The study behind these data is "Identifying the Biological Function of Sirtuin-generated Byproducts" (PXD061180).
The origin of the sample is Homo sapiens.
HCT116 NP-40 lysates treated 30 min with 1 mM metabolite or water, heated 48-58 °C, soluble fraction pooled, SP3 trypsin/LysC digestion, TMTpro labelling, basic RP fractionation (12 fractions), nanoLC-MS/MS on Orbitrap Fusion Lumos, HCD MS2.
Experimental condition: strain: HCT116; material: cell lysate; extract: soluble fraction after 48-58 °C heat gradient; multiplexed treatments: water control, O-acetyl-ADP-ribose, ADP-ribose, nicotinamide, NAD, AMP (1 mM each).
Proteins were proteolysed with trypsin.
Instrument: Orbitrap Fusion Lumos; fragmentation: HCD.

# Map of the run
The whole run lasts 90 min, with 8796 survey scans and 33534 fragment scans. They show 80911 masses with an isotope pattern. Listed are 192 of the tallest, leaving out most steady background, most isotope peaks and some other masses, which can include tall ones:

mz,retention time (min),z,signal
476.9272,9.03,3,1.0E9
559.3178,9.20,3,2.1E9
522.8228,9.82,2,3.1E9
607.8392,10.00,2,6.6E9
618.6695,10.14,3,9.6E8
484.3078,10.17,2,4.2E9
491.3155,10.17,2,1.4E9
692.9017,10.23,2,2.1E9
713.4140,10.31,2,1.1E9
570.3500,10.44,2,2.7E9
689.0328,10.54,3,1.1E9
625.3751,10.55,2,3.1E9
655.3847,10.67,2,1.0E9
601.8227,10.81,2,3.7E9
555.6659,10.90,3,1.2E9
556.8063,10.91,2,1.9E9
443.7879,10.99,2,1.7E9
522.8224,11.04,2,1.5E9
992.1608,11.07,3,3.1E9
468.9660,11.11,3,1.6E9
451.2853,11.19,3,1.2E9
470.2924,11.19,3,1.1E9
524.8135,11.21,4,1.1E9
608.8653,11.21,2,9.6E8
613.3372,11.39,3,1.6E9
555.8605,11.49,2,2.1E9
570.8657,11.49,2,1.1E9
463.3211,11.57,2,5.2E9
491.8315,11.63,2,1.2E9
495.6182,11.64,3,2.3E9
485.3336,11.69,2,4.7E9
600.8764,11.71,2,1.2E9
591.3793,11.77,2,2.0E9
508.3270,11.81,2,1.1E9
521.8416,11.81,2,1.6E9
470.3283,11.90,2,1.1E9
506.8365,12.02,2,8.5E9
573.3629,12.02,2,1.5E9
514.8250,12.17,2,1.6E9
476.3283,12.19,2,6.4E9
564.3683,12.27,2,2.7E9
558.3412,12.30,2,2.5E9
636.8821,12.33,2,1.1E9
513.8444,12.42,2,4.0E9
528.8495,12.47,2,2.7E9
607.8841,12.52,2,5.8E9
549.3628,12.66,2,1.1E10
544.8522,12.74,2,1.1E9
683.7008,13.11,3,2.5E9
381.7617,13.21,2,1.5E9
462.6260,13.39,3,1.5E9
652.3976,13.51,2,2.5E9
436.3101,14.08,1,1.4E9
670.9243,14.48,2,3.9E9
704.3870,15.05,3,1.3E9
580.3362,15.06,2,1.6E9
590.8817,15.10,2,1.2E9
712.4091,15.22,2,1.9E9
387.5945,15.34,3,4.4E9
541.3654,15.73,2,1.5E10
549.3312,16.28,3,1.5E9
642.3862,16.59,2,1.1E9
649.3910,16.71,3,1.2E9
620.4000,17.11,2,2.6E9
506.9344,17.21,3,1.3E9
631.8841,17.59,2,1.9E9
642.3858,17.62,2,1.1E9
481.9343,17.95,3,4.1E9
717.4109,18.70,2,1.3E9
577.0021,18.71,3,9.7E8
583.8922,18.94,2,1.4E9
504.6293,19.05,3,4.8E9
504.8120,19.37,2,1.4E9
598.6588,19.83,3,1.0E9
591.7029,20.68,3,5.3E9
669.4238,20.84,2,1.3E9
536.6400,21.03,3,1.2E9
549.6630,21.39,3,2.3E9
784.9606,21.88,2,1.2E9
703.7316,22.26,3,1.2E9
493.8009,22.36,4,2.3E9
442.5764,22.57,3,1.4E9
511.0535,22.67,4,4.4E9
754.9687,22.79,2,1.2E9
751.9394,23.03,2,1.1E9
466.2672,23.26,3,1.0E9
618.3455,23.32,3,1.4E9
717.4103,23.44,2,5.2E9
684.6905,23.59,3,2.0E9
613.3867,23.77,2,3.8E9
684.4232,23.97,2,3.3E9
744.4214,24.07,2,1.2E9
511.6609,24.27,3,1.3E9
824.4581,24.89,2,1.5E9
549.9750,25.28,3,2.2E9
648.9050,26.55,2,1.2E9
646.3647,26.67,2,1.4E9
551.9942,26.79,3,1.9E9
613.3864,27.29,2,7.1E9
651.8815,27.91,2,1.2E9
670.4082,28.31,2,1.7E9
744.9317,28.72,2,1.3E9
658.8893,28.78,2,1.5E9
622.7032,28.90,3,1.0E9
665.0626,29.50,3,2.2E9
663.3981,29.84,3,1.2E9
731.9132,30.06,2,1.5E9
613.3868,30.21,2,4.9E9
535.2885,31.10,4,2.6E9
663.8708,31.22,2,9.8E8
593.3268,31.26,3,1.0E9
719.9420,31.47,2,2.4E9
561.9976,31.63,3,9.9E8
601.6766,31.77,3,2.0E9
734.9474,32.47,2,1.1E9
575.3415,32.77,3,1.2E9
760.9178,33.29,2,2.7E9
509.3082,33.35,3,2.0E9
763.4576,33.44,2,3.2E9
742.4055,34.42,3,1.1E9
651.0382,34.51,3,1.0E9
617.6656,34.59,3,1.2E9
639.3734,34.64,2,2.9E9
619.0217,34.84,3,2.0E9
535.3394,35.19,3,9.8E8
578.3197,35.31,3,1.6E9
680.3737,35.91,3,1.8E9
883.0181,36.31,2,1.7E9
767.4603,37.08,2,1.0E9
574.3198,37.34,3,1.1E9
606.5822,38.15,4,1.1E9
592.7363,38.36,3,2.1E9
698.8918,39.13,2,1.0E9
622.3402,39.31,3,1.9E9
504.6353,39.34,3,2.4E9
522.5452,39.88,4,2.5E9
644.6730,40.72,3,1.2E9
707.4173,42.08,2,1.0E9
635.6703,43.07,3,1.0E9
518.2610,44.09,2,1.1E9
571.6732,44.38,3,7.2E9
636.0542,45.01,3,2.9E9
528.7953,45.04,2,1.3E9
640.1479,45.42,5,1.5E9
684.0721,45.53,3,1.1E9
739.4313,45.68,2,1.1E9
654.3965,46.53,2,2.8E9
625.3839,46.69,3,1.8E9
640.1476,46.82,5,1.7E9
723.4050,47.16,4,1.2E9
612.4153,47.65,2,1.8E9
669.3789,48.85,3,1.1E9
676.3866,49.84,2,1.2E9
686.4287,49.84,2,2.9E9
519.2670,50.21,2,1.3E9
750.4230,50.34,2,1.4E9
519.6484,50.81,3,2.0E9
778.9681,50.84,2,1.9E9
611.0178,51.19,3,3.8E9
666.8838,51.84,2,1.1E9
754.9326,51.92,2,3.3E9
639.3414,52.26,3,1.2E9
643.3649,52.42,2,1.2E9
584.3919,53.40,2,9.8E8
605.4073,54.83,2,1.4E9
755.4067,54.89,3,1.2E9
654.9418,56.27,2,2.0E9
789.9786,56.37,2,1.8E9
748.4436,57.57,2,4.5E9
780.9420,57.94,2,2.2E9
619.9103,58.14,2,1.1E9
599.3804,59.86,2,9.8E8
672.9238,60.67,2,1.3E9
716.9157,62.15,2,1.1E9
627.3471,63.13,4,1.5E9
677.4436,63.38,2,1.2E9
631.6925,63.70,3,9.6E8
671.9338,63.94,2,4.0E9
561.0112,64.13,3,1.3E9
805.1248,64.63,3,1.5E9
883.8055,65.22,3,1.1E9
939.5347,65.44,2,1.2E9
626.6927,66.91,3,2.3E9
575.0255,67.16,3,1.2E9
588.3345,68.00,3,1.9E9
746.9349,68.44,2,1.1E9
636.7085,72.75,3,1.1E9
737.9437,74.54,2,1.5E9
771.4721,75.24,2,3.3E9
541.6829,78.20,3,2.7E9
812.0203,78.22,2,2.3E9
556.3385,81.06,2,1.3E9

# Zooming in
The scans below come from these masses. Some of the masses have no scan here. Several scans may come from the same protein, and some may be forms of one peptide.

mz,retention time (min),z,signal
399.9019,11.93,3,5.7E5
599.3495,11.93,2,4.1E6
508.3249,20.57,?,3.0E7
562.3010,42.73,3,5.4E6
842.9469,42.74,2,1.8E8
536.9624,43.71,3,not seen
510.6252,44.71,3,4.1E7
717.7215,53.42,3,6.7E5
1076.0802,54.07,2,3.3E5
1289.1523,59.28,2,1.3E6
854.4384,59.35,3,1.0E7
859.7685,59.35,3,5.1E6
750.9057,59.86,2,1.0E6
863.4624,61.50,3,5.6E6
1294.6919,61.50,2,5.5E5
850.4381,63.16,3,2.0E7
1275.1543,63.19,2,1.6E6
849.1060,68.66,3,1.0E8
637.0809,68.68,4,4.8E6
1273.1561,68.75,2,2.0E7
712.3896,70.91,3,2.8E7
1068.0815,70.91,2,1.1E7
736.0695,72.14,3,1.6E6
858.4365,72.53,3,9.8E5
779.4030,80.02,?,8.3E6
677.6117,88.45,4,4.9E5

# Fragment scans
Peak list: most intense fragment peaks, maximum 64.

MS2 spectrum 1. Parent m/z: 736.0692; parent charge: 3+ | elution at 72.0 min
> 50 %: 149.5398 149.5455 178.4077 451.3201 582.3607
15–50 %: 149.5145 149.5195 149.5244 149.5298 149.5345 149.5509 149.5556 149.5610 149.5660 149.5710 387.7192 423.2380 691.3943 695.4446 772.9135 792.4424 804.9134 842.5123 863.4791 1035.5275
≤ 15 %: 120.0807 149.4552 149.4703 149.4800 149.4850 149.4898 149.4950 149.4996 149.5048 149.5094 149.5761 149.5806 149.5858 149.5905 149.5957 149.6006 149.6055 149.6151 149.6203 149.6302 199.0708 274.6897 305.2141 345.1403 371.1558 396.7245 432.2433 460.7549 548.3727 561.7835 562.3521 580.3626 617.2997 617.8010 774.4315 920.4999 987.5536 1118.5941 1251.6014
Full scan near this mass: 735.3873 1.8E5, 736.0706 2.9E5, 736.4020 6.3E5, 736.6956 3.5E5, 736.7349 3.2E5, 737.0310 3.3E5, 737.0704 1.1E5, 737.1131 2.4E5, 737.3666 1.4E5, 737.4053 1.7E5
Marked peaks: 451.3201 = y1, 582.3607 = y2, 695.4446 = y3, 842.5123 = y4, 562.3521 = b3, 691.3943 = b4, 792.4424 = b5, 863.4791 = b6, 920.4999 = b7, 1035.5275 = b8, 1251.6014 = b10, 774.4315 = b5-H2O, 345.1403 = int TAGD, 120.0807 = F immonium, 305.2141 = whole tag
Possible peptides:
- [TMTpro]-ASVETAGDSELFLMK[TMTpro] [very high, 99%]

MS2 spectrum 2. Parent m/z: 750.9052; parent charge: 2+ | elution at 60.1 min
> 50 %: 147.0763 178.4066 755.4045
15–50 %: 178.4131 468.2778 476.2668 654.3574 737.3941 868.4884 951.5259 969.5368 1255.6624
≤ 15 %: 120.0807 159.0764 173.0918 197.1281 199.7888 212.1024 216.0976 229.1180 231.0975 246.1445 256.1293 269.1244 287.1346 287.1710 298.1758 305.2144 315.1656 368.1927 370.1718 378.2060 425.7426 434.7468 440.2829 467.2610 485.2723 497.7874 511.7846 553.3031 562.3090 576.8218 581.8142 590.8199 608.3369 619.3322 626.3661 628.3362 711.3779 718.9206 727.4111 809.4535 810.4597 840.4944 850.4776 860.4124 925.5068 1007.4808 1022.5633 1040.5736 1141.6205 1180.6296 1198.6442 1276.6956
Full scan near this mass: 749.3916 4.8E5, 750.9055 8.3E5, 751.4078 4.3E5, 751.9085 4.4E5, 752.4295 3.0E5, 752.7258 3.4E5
Marked peaks: 147.0763 = y1, 246.1445 = y2, 468.2778 = b1, 654.3574 = b2, 755.4045 = b3, 868.4884 = b4, 969.5368 = b5, 1040.5736 = b6, 1141.6205 = b7, 1198.6442 = b8, 1255.6624 = b9, 229.1180 = y2-NH3, 737.3941 = b3-H2O, 850.4776 = b4-H2O, 951.5259 = b5-H2O, 1022.5633 = b6-H2O, 1180.6296 = b8-H2O, 440.2829 = a1, 626.3661 = a2, 727.4111 = a3, 840.4944 = a4, 159.0764 = int TG, 173.0918 = int TA, 216.0976 = int TGG, 287.1346 = int ATGG, 315.1656 = int TGGV, 305.2144 = whole tag
Possible peptides:
- [TMTpro]-YWTLTATGGVQ [very high, 99%]

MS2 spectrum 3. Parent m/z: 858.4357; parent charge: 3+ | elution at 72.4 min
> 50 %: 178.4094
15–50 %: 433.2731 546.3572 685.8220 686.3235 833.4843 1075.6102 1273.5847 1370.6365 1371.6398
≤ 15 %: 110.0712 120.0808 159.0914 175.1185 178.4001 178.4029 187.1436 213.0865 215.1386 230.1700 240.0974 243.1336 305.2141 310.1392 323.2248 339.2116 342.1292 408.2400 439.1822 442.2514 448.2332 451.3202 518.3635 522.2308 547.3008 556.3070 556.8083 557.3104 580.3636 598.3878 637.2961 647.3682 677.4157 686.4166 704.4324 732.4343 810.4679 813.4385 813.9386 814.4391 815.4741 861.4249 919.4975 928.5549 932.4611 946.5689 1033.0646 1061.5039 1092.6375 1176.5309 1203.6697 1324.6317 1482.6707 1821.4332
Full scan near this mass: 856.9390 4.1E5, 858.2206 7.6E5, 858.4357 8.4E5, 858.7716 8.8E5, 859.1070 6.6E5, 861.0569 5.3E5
Marked peaks: 175.1185 = y1, 448.2332 = y3, 547.3008 = y4, 861.4249 = y8, 932.4611 = y9, 1061.5039 = y10, 1176.5309 = y11, 1273.5847 = y12, 637.2961 = y12^2, 1370.6365 = y13, 685.8220 = y13^2, 433.2731 = b1, 546.3572 = b2, 732.4343 = b3, 833.4843 = b4, 946.5689 = b5, 1075.6102 = b6, 1203.6697 = b7, 815.4741 = b4-H2O, 928.5549 = b5-H2O, 518.3635 = a2, 187.1436 = int TL-CO, 213.0865 = int PD, 215.1386 = int TL, 243.1336 = int LE, 310.1392 = int PPD, 342.1292 = int PDE, 439.1822 = int PPDE, 159.0914 = W immonium, 305.2141 = whole tag, 686.3235 = y13^2 iso1, 1371.6398 = y13 iso1
Possible peptides:
- [TMTpro]-QIWTLEQPPDEAGS[Formyl]AAVC[Carbamidomethyl]LR [high, 85%]

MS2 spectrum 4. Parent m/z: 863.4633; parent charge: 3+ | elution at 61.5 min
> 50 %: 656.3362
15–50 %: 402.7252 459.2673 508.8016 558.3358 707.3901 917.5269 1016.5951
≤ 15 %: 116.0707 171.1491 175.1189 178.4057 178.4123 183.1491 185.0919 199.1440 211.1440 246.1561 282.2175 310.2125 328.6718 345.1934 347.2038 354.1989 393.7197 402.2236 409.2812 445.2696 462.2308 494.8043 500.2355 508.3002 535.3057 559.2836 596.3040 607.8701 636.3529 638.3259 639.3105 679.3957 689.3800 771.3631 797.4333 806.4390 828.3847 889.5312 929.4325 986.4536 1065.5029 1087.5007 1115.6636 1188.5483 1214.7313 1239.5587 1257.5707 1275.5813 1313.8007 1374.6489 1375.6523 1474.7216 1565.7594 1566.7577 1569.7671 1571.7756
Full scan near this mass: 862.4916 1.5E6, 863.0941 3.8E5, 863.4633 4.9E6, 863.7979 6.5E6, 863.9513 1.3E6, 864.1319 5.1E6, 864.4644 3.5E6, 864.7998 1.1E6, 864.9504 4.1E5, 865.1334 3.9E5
Marked peaks: 175.1189 = y1, 246.1561 = y2, 347.2038 = y3, 462.2308 = y4, 559.2836 = y5, 656.3362 = y6, 328.6718 = y6^2, 771.3631 = y7, 828.3847 = y8, 929.4325 = y9, 986.4536 = y10, 1087.5007 = y11, 1188.5483 = y12, 1275.5813 = y13, 1374.6489 = y14, 535.3057 = b2, 636.3529 = b3, 707.3901 = b4, 917.5269 = b6, 1016.5951 = b7, 1115.6636 = b8, 1214.7313 = b9, 1313.8007 = b10, 638.3259 = y6-H2O, 639.3105 = y6-NH3, 1257.5707 = y13-H2O, 689.3800 = b4-H2O, 679.3957 = a4, 889.5312 = a6, 171.1491 = int VV-CO, 183.1491 = int PL-CO, 199.1440 = int VV, 211.1440 = int PL, 310.2125 = int PLV, 409.2812 = int PLVV, 1375.6523 = y14 iso1
Possible peptides:
- [TMTpro]-TETAPLVVVVSTTGTGDPPDTAR [very high, 99%]

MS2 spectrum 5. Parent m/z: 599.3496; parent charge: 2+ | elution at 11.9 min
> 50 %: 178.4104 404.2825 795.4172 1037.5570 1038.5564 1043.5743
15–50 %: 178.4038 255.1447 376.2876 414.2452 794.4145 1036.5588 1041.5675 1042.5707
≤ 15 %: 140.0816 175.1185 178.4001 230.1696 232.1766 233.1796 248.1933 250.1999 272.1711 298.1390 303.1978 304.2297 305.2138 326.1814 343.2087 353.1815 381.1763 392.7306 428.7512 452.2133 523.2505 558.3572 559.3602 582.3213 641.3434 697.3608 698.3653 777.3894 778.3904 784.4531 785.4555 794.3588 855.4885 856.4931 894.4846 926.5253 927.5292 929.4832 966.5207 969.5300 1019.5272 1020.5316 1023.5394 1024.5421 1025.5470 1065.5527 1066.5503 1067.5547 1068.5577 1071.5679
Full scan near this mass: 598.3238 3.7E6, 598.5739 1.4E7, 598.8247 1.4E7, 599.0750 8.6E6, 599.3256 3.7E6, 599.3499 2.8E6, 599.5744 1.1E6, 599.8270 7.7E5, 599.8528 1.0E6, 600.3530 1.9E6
Marked peaks: 175.1185 = y1, 272.1711 = y2, 343.2087 = y3, 414.2452 = y4, 697.3608 = y7, 794.4145 = y8, 404.2825 = b1, 558.3572 = b3, 784.4531 = b5, 855.4885 = b6, 926.5253 = b7, 255.1447 = y2-NH3, 326.1814 = y3-NH3, 777.3894 = y8-NH3, 376.2876 = a1, 298.1390 = int PEA, 381.1763 = int PGPE, 452.2133 = int PGPEA, 523.2505 = int PGPEAA, 305.2138 = whole tag
Possible peptides:
- [TMTpro]-VPGPEAAPR [very high, 99%]

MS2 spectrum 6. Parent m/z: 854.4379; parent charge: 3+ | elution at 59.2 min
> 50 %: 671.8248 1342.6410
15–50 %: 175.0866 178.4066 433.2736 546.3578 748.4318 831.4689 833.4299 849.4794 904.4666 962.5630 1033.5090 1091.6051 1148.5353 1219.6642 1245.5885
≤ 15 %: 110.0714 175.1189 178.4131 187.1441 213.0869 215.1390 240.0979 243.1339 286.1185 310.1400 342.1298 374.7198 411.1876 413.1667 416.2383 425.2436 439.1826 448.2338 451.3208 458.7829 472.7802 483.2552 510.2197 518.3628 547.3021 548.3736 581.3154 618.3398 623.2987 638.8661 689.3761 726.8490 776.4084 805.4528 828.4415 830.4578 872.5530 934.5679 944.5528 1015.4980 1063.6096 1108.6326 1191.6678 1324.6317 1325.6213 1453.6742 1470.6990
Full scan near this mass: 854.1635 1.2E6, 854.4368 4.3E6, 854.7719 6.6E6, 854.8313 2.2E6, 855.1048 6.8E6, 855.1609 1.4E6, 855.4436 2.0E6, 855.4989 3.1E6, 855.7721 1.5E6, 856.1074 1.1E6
Relative to scan 3, the neutral mass is about 11.99 Da lighter. Recurring here: scan 3's b1, b2, y1, y3 and y4.
Marked peaks: 175.1189 = y1, 448.2338 = y3, 547.3021 = y4, 618.3398 = y5, 689.3761 = y6, 776.4084 = y7, 833.4299 = y8, 904.4666 = y9, 1033.5090 = y10, 1148.5353 = y11, 1245.5885 = y12, 623.2987 = y12^2, 1342.6410 = y13, 671.8248 = y13^2, 1470.6990 = y14, 433.2736 = b1, 546.3578 = b2, 748.4318 = b3, 849.4794 = b4, 962.5630 = b5, 1091.6051 = b6, 1219.6642 = b7, 1015.4980 = y10-H2O, 1324.6317 = y13-H2O, 1325.6213 = y13-NH3, 1453.6742 = y14-NH3, 726.8490 = y14-H2O^2, 831.4689 = b4-H2O, 944.5528 = b5-H2O, 518.3628 = a2, 934.5679 = a5, 1063.6096 = a6, 1191.6678 = a7, 187.1441 = int TL-CO, 213.0869 = int PD, 215.1390 = int TL, 243.1339 = int LE, 310.1400 = int PPD, 342.1298 = int PDE, 413.1667 = int PDEA, 439.1826 = int PPDE, 510.2197 = int PPDEA
Possible peptides:
- [TMTpro]-QIW[Oxidation]TLEQPPDEAGSAAVC[Carbamidomethyl]LR [high, 90%]

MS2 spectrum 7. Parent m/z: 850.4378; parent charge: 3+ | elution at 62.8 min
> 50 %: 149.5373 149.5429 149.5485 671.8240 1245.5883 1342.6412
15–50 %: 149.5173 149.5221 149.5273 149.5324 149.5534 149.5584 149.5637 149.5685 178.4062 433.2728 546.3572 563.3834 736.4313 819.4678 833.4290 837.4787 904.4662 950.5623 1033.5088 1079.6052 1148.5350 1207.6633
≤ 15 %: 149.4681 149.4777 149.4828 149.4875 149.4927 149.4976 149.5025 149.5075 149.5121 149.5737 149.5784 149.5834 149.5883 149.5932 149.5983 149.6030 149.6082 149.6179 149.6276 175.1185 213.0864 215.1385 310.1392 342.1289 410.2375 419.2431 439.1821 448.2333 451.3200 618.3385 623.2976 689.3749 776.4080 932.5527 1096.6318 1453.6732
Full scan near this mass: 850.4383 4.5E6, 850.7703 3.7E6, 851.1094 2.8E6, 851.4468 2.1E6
Compared with scan 6, this peptide measures about 12.00 Da lighter. Shared peaks include scan 6's y8, y9, y10, y11, y12, y12^2, y13 and y13^2. Shifted by that mass: scan 6's b3 to 736.4313, b4 to 837.4787, b5 to 950.5623, b6 to 1079.6052, b7 to 1207.6633.
Marked peaks: 175.1185 = y1, 448.2333 = y3, 618.3385 = y5, 689.3749 = y6, 776.4080 = y7, 833.4290 = y8, 904.4662 = y9, 1033.5088 = y10, 1148.5350 = y11, 1245.5883 = y12, 623.2976 = y12^2, 1342.6412 = y13, 671.8240 = y13^2, 433.2728 = b1, 546.3572 = b2, 736.4313 = b3, 837.4787 = b4, 950.5623 = b5, 1079.6052 = b6, 1207.6633 = b7, 1453.6732 = y14-NH3, 819.4678 = b4-H2O, 932.5527 = b5-H2O, 213.0864 = int PD, 215.1385 = int TL, 310.1392 = int PPD, 342.1289 = int PDE, 439.1821 = int PPDE
Possible peptides:
- [TMTpro]-QIW[Trp->Kynurenin]TLEQPPDEAGSAAVC[Carbamidomethyl]LR [high, 90%]

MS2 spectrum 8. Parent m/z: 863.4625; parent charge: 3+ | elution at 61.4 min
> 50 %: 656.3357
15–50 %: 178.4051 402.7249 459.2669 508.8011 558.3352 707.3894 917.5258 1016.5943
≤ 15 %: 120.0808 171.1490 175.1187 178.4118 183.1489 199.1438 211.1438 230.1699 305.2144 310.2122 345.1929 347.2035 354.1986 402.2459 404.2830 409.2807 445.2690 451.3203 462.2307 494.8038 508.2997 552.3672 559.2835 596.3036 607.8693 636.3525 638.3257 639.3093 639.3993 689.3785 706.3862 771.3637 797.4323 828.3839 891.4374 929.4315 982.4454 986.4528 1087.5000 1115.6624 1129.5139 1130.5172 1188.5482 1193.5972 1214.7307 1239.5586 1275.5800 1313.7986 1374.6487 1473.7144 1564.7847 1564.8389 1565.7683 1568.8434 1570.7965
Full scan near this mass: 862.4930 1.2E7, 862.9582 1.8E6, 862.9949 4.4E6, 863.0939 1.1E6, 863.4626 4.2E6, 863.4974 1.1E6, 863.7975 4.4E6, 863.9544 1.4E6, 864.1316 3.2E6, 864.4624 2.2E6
The same precursor as scan 4 and at about the same time. The peaks in common include scan 4's y7, y8, y9, y10, y11, y12, y13 and y14.
Marked peaks: 175.1187 = y1, 347.2035 = y3, 462.2307 = y4, 559.2835 = y5, 656.3357 = y6, 771.3637 = y7, 828.3839 = y8, 929.4315 = y9, 986.4528 = y10, 1087.5000 = y11, 1188.5482 = y12, 1275.5800 = y13, 1374.6487 = y14, 1473.7144 = y15, 636.3525 = b3, 707.3894 = b4, 917.5258 = b6, 1016.5943 = b7, 1115.6624 = b8, 1214.7307 = b9, 1313.7986 = b10, 638.3257 = y6-H2O, 639.3093 = y6-NH3, 689.3785 = b4-H2O, 171.1490 = int VV-CO, 183.1489 = int PL-CO, 199.1438 = int VV, 211.1438 = int PL, 310.2122 = int PLV, 409.2807 = int PLVV, 305.2144 = whole tag
Possible peptides:
- [TMTpro]-TETAPLVVVVSTTGTGDPPDTAR [very high, 99%]

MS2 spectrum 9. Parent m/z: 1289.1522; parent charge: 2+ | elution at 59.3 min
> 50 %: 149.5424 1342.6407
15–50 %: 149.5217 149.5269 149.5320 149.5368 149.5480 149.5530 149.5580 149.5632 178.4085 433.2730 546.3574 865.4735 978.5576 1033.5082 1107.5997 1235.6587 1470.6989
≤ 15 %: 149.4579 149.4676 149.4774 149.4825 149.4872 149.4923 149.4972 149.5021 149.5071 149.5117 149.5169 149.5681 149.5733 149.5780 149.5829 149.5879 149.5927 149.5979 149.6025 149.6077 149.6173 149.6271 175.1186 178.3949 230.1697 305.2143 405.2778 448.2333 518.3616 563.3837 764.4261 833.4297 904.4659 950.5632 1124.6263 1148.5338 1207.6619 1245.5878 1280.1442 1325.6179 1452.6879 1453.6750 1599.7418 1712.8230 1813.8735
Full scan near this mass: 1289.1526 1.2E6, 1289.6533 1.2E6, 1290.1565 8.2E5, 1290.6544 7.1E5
Against scan 3, the neutral mass is about 4.00 Da heavier. The peaks in common include scan 3's b1, b2, y1 and y3.
Marked peaks: 175.1186 = y1, 448.2333 = y3, 833.4297 = y8, 904.4659 = y9, 1033.5082 = y10, 1148.5338 = y11, 1245.5878 = y12, 1342.6407 = y13, 1470.6989 = y14, 1599.7418 = y15, 1712.8230 = y16, 1813.8735 = y17, 433.2730 = b1, 546.3574 = b2, 764.4261 = b3, 865.4735 = b4, 978.5576 = b5, 1107.5997 = b6, 1235.6587 = b7, 1325.6179 = y13-NH3, 1452.6879 = y14-H2O, 1453.6750 = y14-NH3, 405.2778 = a1, 518.3616 = a2, 950.5632 = a5, 1207.6619 = a7, 1280.1442 = precursor-H2O^2, 305.2143 = whole tag
Possible peptides:
- [TMTpro]-QIW[Dioxidation]TLEQPPDEAGSAAVC[Carbamidomethyl]LR [high, 90%]

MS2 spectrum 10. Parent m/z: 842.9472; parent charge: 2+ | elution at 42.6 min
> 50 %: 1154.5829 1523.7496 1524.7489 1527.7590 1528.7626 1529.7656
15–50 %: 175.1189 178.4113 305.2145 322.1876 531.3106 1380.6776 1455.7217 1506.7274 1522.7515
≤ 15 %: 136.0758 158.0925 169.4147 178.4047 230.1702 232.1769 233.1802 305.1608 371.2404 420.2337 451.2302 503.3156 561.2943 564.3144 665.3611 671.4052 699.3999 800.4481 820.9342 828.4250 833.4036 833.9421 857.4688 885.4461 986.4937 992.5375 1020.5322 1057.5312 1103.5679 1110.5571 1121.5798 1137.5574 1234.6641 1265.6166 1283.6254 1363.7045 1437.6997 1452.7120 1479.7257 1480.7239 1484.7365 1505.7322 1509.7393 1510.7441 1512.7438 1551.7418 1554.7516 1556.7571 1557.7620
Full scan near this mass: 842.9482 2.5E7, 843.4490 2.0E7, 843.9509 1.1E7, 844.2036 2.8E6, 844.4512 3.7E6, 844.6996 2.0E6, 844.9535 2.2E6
Marked peaks: 175.1189 = y1, 322.1876 = y2, 451.2302 = y3, 564.3144 = y4, 665.3611 = y5, 828.4250 = y6, 885.4461 = y7, 986.4937 = y8, 1057.5312 = y9, 1154.5829 = y10, 1283.6254 = y11, 531.3106 = b2, 699.3999 = b4, 800.4481 = b5, 857.4688 = b6, 1020.5322 = b7, 1121.5798 = b8, 1234.6641 = b9, 1363.7045 = b10, 158.0925 = y1-NH3, 305.1608 = y2-NH3, 1137.5574 = y10-NH3, 1265.6166 = y11-H2O, 1103.5679 = b8-H2O, 503.3156 = a2, 671.4052 = a4, 992.5375 = a7, 833.9421 = precursor-H2O^2, 136.0758 = Y immonium, 305.2145 = whole tag
Possible peptides:
- [TMTpro]-PEPATGYTLEFR [very high, 99%]

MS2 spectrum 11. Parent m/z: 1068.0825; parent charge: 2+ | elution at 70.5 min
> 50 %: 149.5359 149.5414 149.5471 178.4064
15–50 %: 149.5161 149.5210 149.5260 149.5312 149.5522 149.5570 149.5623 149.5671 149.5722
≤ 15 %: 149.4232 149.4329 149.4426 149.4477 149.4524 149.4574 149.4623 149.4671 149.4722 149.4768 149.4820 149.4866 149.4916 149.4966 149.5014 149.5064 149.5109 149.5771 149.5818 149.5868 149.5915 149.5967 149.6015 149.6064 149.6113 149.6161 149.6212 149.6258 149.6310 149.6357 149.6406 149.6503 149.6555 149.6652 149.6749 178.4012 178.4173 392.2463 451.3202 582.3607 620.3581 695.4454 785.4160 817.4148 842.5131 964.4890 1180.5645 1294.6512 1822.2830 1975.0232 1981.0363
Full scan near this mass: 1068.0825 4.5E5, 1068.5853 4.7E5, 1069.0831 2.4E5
Relative to scan 1, this peptide measures about 71.04 Da lighter. Shared peaks include that scan's y1, y2, y3 and y4. Shifted by that mass: scan 1's b4 to 620.3581 (b3 here), b8 to 964.4890 (b7 here), b10 to 1180.5645 (b9 here).
Marked peaks: 451.3202 = y1, 582.3607 = y2, 695.4454 = y3, 842.5131 = y4, 392.2463 = b1, 620.3581 = b3, 964.4890 = b7, 1180.5645 = b9
Possible peptides:
- [TMTpro]-SVETAGDSELFLMK[TMTpro] [high, 90%]

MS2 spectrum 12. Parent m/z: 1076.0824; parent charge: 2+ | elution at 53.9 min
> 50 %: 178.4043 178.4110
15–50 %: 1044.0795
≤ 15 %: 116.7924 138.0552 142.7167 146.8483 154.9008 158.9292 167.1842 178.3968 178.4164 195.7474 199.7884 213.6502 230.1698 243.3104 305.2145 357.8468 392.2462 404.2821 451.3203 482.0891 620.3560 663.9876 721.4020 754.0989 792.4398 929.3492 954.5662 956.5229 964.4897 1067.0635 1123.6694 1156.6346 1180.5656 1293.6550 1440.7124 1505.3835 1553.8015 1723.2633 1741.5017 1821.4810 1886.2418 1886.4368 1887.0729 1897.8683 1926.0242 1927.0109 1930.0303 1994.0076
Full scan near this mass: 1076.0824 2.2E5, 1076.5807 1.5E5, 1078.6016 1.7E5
Compared with scan 11, this peptide measures about 16.00 Da heavier. Recurring here: scan 11's b1, b3, b7, b9 and y1.
Marked peaks: 451.3203 = y1, 392.2462 = b1, 620.3560 = b3, 721.4020 = b4, 792.4398 = b5, 964.4897 = b7, 1180.5656 = b9, 1293.6550 = b10, 1440.7124 = b11, 1553.8015 = b12, 954.5662 = y5-NH3, 1123.6694 = y7-CH4SO, 1044.0795 = precursor-CH4SO^2, 1067.0635 = precursor-H2O^2, 305.2145 = whole tag
Possible peptides:
- [TMTpro]-SVETAGDSELFLM[Oxidation]K[TMTpro] [high, 90%]

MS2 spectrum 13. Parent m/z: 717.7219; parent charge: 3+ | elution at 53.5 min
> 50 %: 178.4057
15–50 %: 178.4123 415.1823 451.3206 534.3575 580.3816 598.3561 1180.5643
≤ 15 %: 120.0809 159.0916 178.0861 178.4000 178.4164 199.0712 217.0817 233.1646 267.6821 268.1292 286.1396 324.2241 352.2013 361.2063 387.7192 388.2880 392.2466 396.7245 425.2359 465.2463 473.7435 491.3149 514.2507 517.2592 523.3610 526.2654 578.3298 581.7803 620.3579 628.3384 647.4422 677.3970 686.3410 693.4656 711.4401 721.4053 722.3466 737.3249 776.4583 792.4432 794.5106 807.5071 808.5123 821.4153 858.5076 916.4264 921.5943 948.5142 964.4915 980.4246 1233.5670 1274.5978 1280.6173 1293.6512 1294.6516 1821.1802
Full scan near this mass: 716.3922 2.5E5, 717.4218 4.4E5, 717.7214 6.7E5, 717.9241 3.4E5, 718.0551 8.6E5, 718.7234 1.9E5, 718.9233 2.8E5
The same neutral mass as scan 12, in a different charge state and at about the same time. The peaks in common include that scan's b1, b3, b4, b5, b7, b9, b10 and y1.
Marked peaks: 451.3206 = y1, 598.3561 = y2, 711.4401 = y3, 858.5076 = y4, 392.2466 = b1, 491.3149 = b2, 620.3579 = b3, 721.4053 = b4, 792.4432 = b5, 964.4915 = b7, 1180.5643 = b9, 1293.6512 = b10, 534.3575 = y2-CH4SO, 647.4422 = y3-CH4SO, 794.5106 = y4-CH4SO, 120.0809 = F immonium, 1294.6516 = b10 iso1
Possible peptides:
- [TMTpro]-SVETAGDSELFLM[Oxidation]K[TMTpro] [very high, 99%]

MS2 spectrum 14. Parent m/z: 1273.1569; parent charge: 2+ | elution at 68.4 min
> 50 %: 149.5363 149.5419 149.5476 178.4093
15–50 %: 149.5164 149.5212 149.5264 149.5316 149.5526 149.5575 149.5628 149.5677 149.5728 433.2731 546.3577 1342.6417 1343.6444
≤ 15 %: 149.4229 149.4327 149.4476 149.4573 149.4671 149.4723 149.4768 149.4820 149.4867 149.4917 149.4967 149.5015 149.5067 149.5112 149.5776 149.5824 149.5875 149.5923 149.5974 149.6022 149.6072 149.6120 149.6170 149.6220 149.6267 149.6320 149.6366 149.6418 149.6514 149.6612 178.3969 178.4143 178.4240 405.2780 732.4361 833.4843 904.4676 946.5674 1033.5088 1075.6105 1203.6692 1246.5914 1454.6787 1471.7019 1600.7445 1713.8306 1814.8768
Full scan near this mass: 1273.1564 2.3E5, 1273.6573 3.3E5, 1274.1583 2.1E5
Against scan 7, this peptide measures about 3.99 Da lighter. Shared peaks include scan 7's b1, b2, y9, y10 and y13. Moved by the same mass: that scan's b3 to 732.4361, b4 to 833.4843, b5 to 946.5674, b6 to 1075.6105, b7 to 1203.6692.
Marked peaks: 904.4676 = y9, 1033.5088 = y10, 1342.6417 = y13, 433.2731 = b1, 546.3577 = b2, 732.4361 = b3, 833.4843 = b4, 946.5674 = b5, 1075.6105 = b6, 1203.6692 = b7, 405.2780 = a1, 1343.6444 = y13 iso1
Possible peptides:
- [TMTpro]-QIWTLEQPPDEAGSAAVC[Carbamidomethyl]LR [high, 90%]

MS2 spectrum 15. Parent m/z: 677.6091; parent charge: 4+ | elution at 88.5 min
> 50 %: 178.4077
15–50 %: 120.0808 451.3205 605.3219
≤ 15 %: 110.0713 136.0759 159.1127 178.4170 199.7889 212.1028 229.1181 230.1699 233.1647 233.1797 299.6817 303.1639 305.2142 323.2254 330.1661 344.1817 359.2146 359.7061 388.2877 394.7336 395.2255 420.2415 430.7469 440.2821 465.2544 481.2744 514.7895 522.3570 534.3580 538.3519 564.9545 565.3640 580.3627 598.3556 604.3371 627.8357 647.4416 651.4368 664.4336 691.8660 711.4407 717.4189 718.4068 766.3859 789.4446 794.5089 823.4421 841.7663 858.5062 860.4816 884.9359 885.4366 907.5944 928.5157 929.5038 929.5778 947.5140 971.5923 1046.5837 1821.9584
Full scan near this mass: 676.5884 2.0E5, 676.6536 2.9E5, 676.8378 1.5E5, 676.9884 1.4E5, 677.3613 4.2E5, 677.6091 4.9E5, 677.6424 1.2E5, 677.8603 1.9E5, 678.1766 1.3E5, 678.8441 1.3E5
Marked peaks: 451.3205 = y1, 598.3556 = y2, 299.6817 = y2^2, 711.4407 = y3, 858.5062 = y4, 971.5923 = y5, 420.2415 = b1, 605.3219 = b3, 718.4068 = b4, 789.4446 = b5, 860.4816 = b6, 947.5140 = b7, 1046.5837 = b8, 534.3580 = y2-CH4SO, 647.4416 = y3-CH4SO, 794.5089 = y4-CH4SO, 907.5944 = y5-CH4SO, 929.5038 = b7-H2O, 330.1661 = int VET, 120.0808 = F immonium, 305.2142 = whole tag
Possible peptides:
- [TMTpro]-N[Deamidated]GQLAASVETAGDSELFLM[Oxidation]K[TMTpro] isolated at M+1 [high, 90%]

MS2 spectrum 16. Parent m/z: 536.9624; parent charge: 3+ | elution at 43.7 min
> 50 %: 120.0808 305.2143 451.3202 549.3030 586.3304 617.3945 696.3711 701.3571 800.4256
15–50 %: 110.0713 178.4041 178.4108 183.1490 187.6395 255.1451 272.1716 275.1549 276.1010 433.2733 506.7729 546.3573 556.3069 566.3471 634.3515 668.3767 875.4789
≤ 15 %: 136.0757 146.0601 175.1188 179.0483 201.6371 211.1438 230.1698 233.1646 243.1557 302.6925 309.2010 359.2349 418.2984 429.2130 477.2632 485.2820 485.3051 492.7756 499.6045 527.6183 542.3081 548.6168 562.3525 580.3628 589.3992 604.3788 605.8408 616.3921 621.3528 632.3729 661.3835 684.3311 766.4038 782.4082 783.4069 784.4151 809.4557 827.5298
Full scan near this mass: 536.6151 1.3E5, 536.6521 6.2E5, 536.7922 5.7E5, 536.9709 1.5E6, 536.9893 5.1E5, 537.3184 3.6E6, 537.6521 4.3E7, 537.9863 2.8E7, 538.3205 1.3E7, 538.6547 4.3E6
Marked peaks: 175.1188 = y1, 272.1716 = y2, 485.2820 = y4, 586.3304 = y5, 701.3571 = y6, 800.4256 = y7, 549.3030 = b2, 696.3711 = b3, 809.4557 = b4, 255.1451 = y2-NH3, 684.3311 = y6-NH3, 782.4082 = y7-H2O, 485.3051 = b2-CH4SO, 632.3729 = b3-CH4SO, 668.3767 = a3, 120.0808 = F immonium, 305.2143 = whole tag
Possible peptides:
- [TMTpro]-PM[Oxidation]FIVN[Deamidated]TNVPR [very high, 98%]

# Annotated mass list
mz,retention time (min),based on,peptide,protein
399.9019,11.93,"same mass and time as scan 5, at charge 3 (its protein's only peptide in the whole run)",[TMTpro]-VPGPEAAPR,PAXX (rests on one peptide)
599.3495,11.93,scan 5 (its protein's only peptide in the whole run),[TMTpro]-VPGPEAAPR,PAXX (rests on one peptide)
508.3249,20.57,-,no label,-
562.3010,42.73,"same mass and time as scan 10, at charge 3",[TMTpro]-PEPATGYTLEFR,FSCN1
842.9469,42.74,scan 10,[TMTpro]-PEPATGYTLEFR,FSCN1
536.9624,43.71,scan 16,[TMTpro]-PM[Oxidation]FIVN[Deamidated]TNVPR,MIF
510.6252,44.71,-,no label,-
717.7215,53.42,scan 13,[TMTpro]-SVETAGDSELFLM[Oxidation]K[TMTpro],FSCN1
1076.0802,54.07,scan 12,[TMTpro]-SVETAGDSELFLM[Oxidation]K[TMTpro],FSCN1
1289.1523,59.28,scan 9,[TMTpro]-QIW[Dioxidation]TLEQPPDEAGSAAVC[Carbamidomethyl]LR,FSCN1
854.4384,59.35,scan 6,[TMTpro]-QIW[Oxidation]TLEQPPDEAGSAAVC[Carbamidomethyl]LR,FSCN1
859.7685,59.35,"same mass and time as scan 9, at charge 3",[TMTpro]-QIW[Dioxidation]TLEQPPDEAGSAAVC[Carbamidomethyl]LR,FSCN1
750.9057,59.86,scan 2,[TMTpro]-YWTLTATGGVQ,FSCN1
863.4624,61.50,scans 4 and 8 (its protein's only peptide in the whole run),[TMTpro]-TETAPLVVVVSTTGTGDPPDTAR,MTRR (rests on one peptide)
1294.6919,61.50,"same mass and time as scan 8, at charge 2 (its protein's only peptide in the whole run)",[TMTpro]-TETAPLVVVVSTTGTGDPPDTAR,MTRR (rests on one peptide)
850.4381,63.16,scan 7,[TMTpro]-QIW[Trp->Kynurenin]TLEQPPDEAGSAAVC[Carbamidomethyl]LR,FSCN1
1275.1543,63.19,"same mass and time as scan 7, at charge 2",[TMTpro]-QIW[Trp->Kynurenin]TLEQPPDEAGSAAVC[Carbamidomethyl]LR,FSCN1
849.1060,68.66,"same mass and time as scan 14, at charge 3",[TMTpro]-QIWTLEQPPDEAGSAAVC[Carbamidomethyl]LR,FSCN1
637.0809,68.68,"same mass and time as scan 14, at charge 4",[TMTpro]-QIWTLEQPPDEAGSAAVC[Carbamidomethyl]LR,FSCN1
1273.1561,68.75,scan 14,[TMTpro]-QIWTLEQPPDEAGSAAVC[Carbamidomethyl]LR,FSCN1
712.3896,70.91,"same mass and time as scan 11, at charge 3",[TMTpro]-SVETAGDSELFLMK[TMTpro],FSCN1
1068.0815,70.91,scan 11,[TMTpro]-SVETAGDSELFLMK[TMTpro],FSCN1
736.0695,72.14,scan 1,[TMTpro]-ASVETAGDSELFLMK[TMTpro],FSCN1
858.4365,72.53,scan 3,[TMTpro]-QIWTLEQPPDEAGS[Formyl]AAVC[Carbamidomethyl]LR,FSCN1
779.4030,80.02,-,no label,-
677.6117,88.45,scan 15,[TMTpro]-N[Deamidated]GQLAASVETAGDSELFLM[Oxidation]K[TMTpro] isolated at M+1,FSCN1

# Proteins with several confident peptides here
- Scans 1, 2, 3, 6, 7, 9, 10, 11, 12, 13, 14 and 15: 6 peptides of Fascin (FSCN1, Q16658). These scans cover residues 44-63, 206-217, 314-324 and 360-379 of its 493 residues.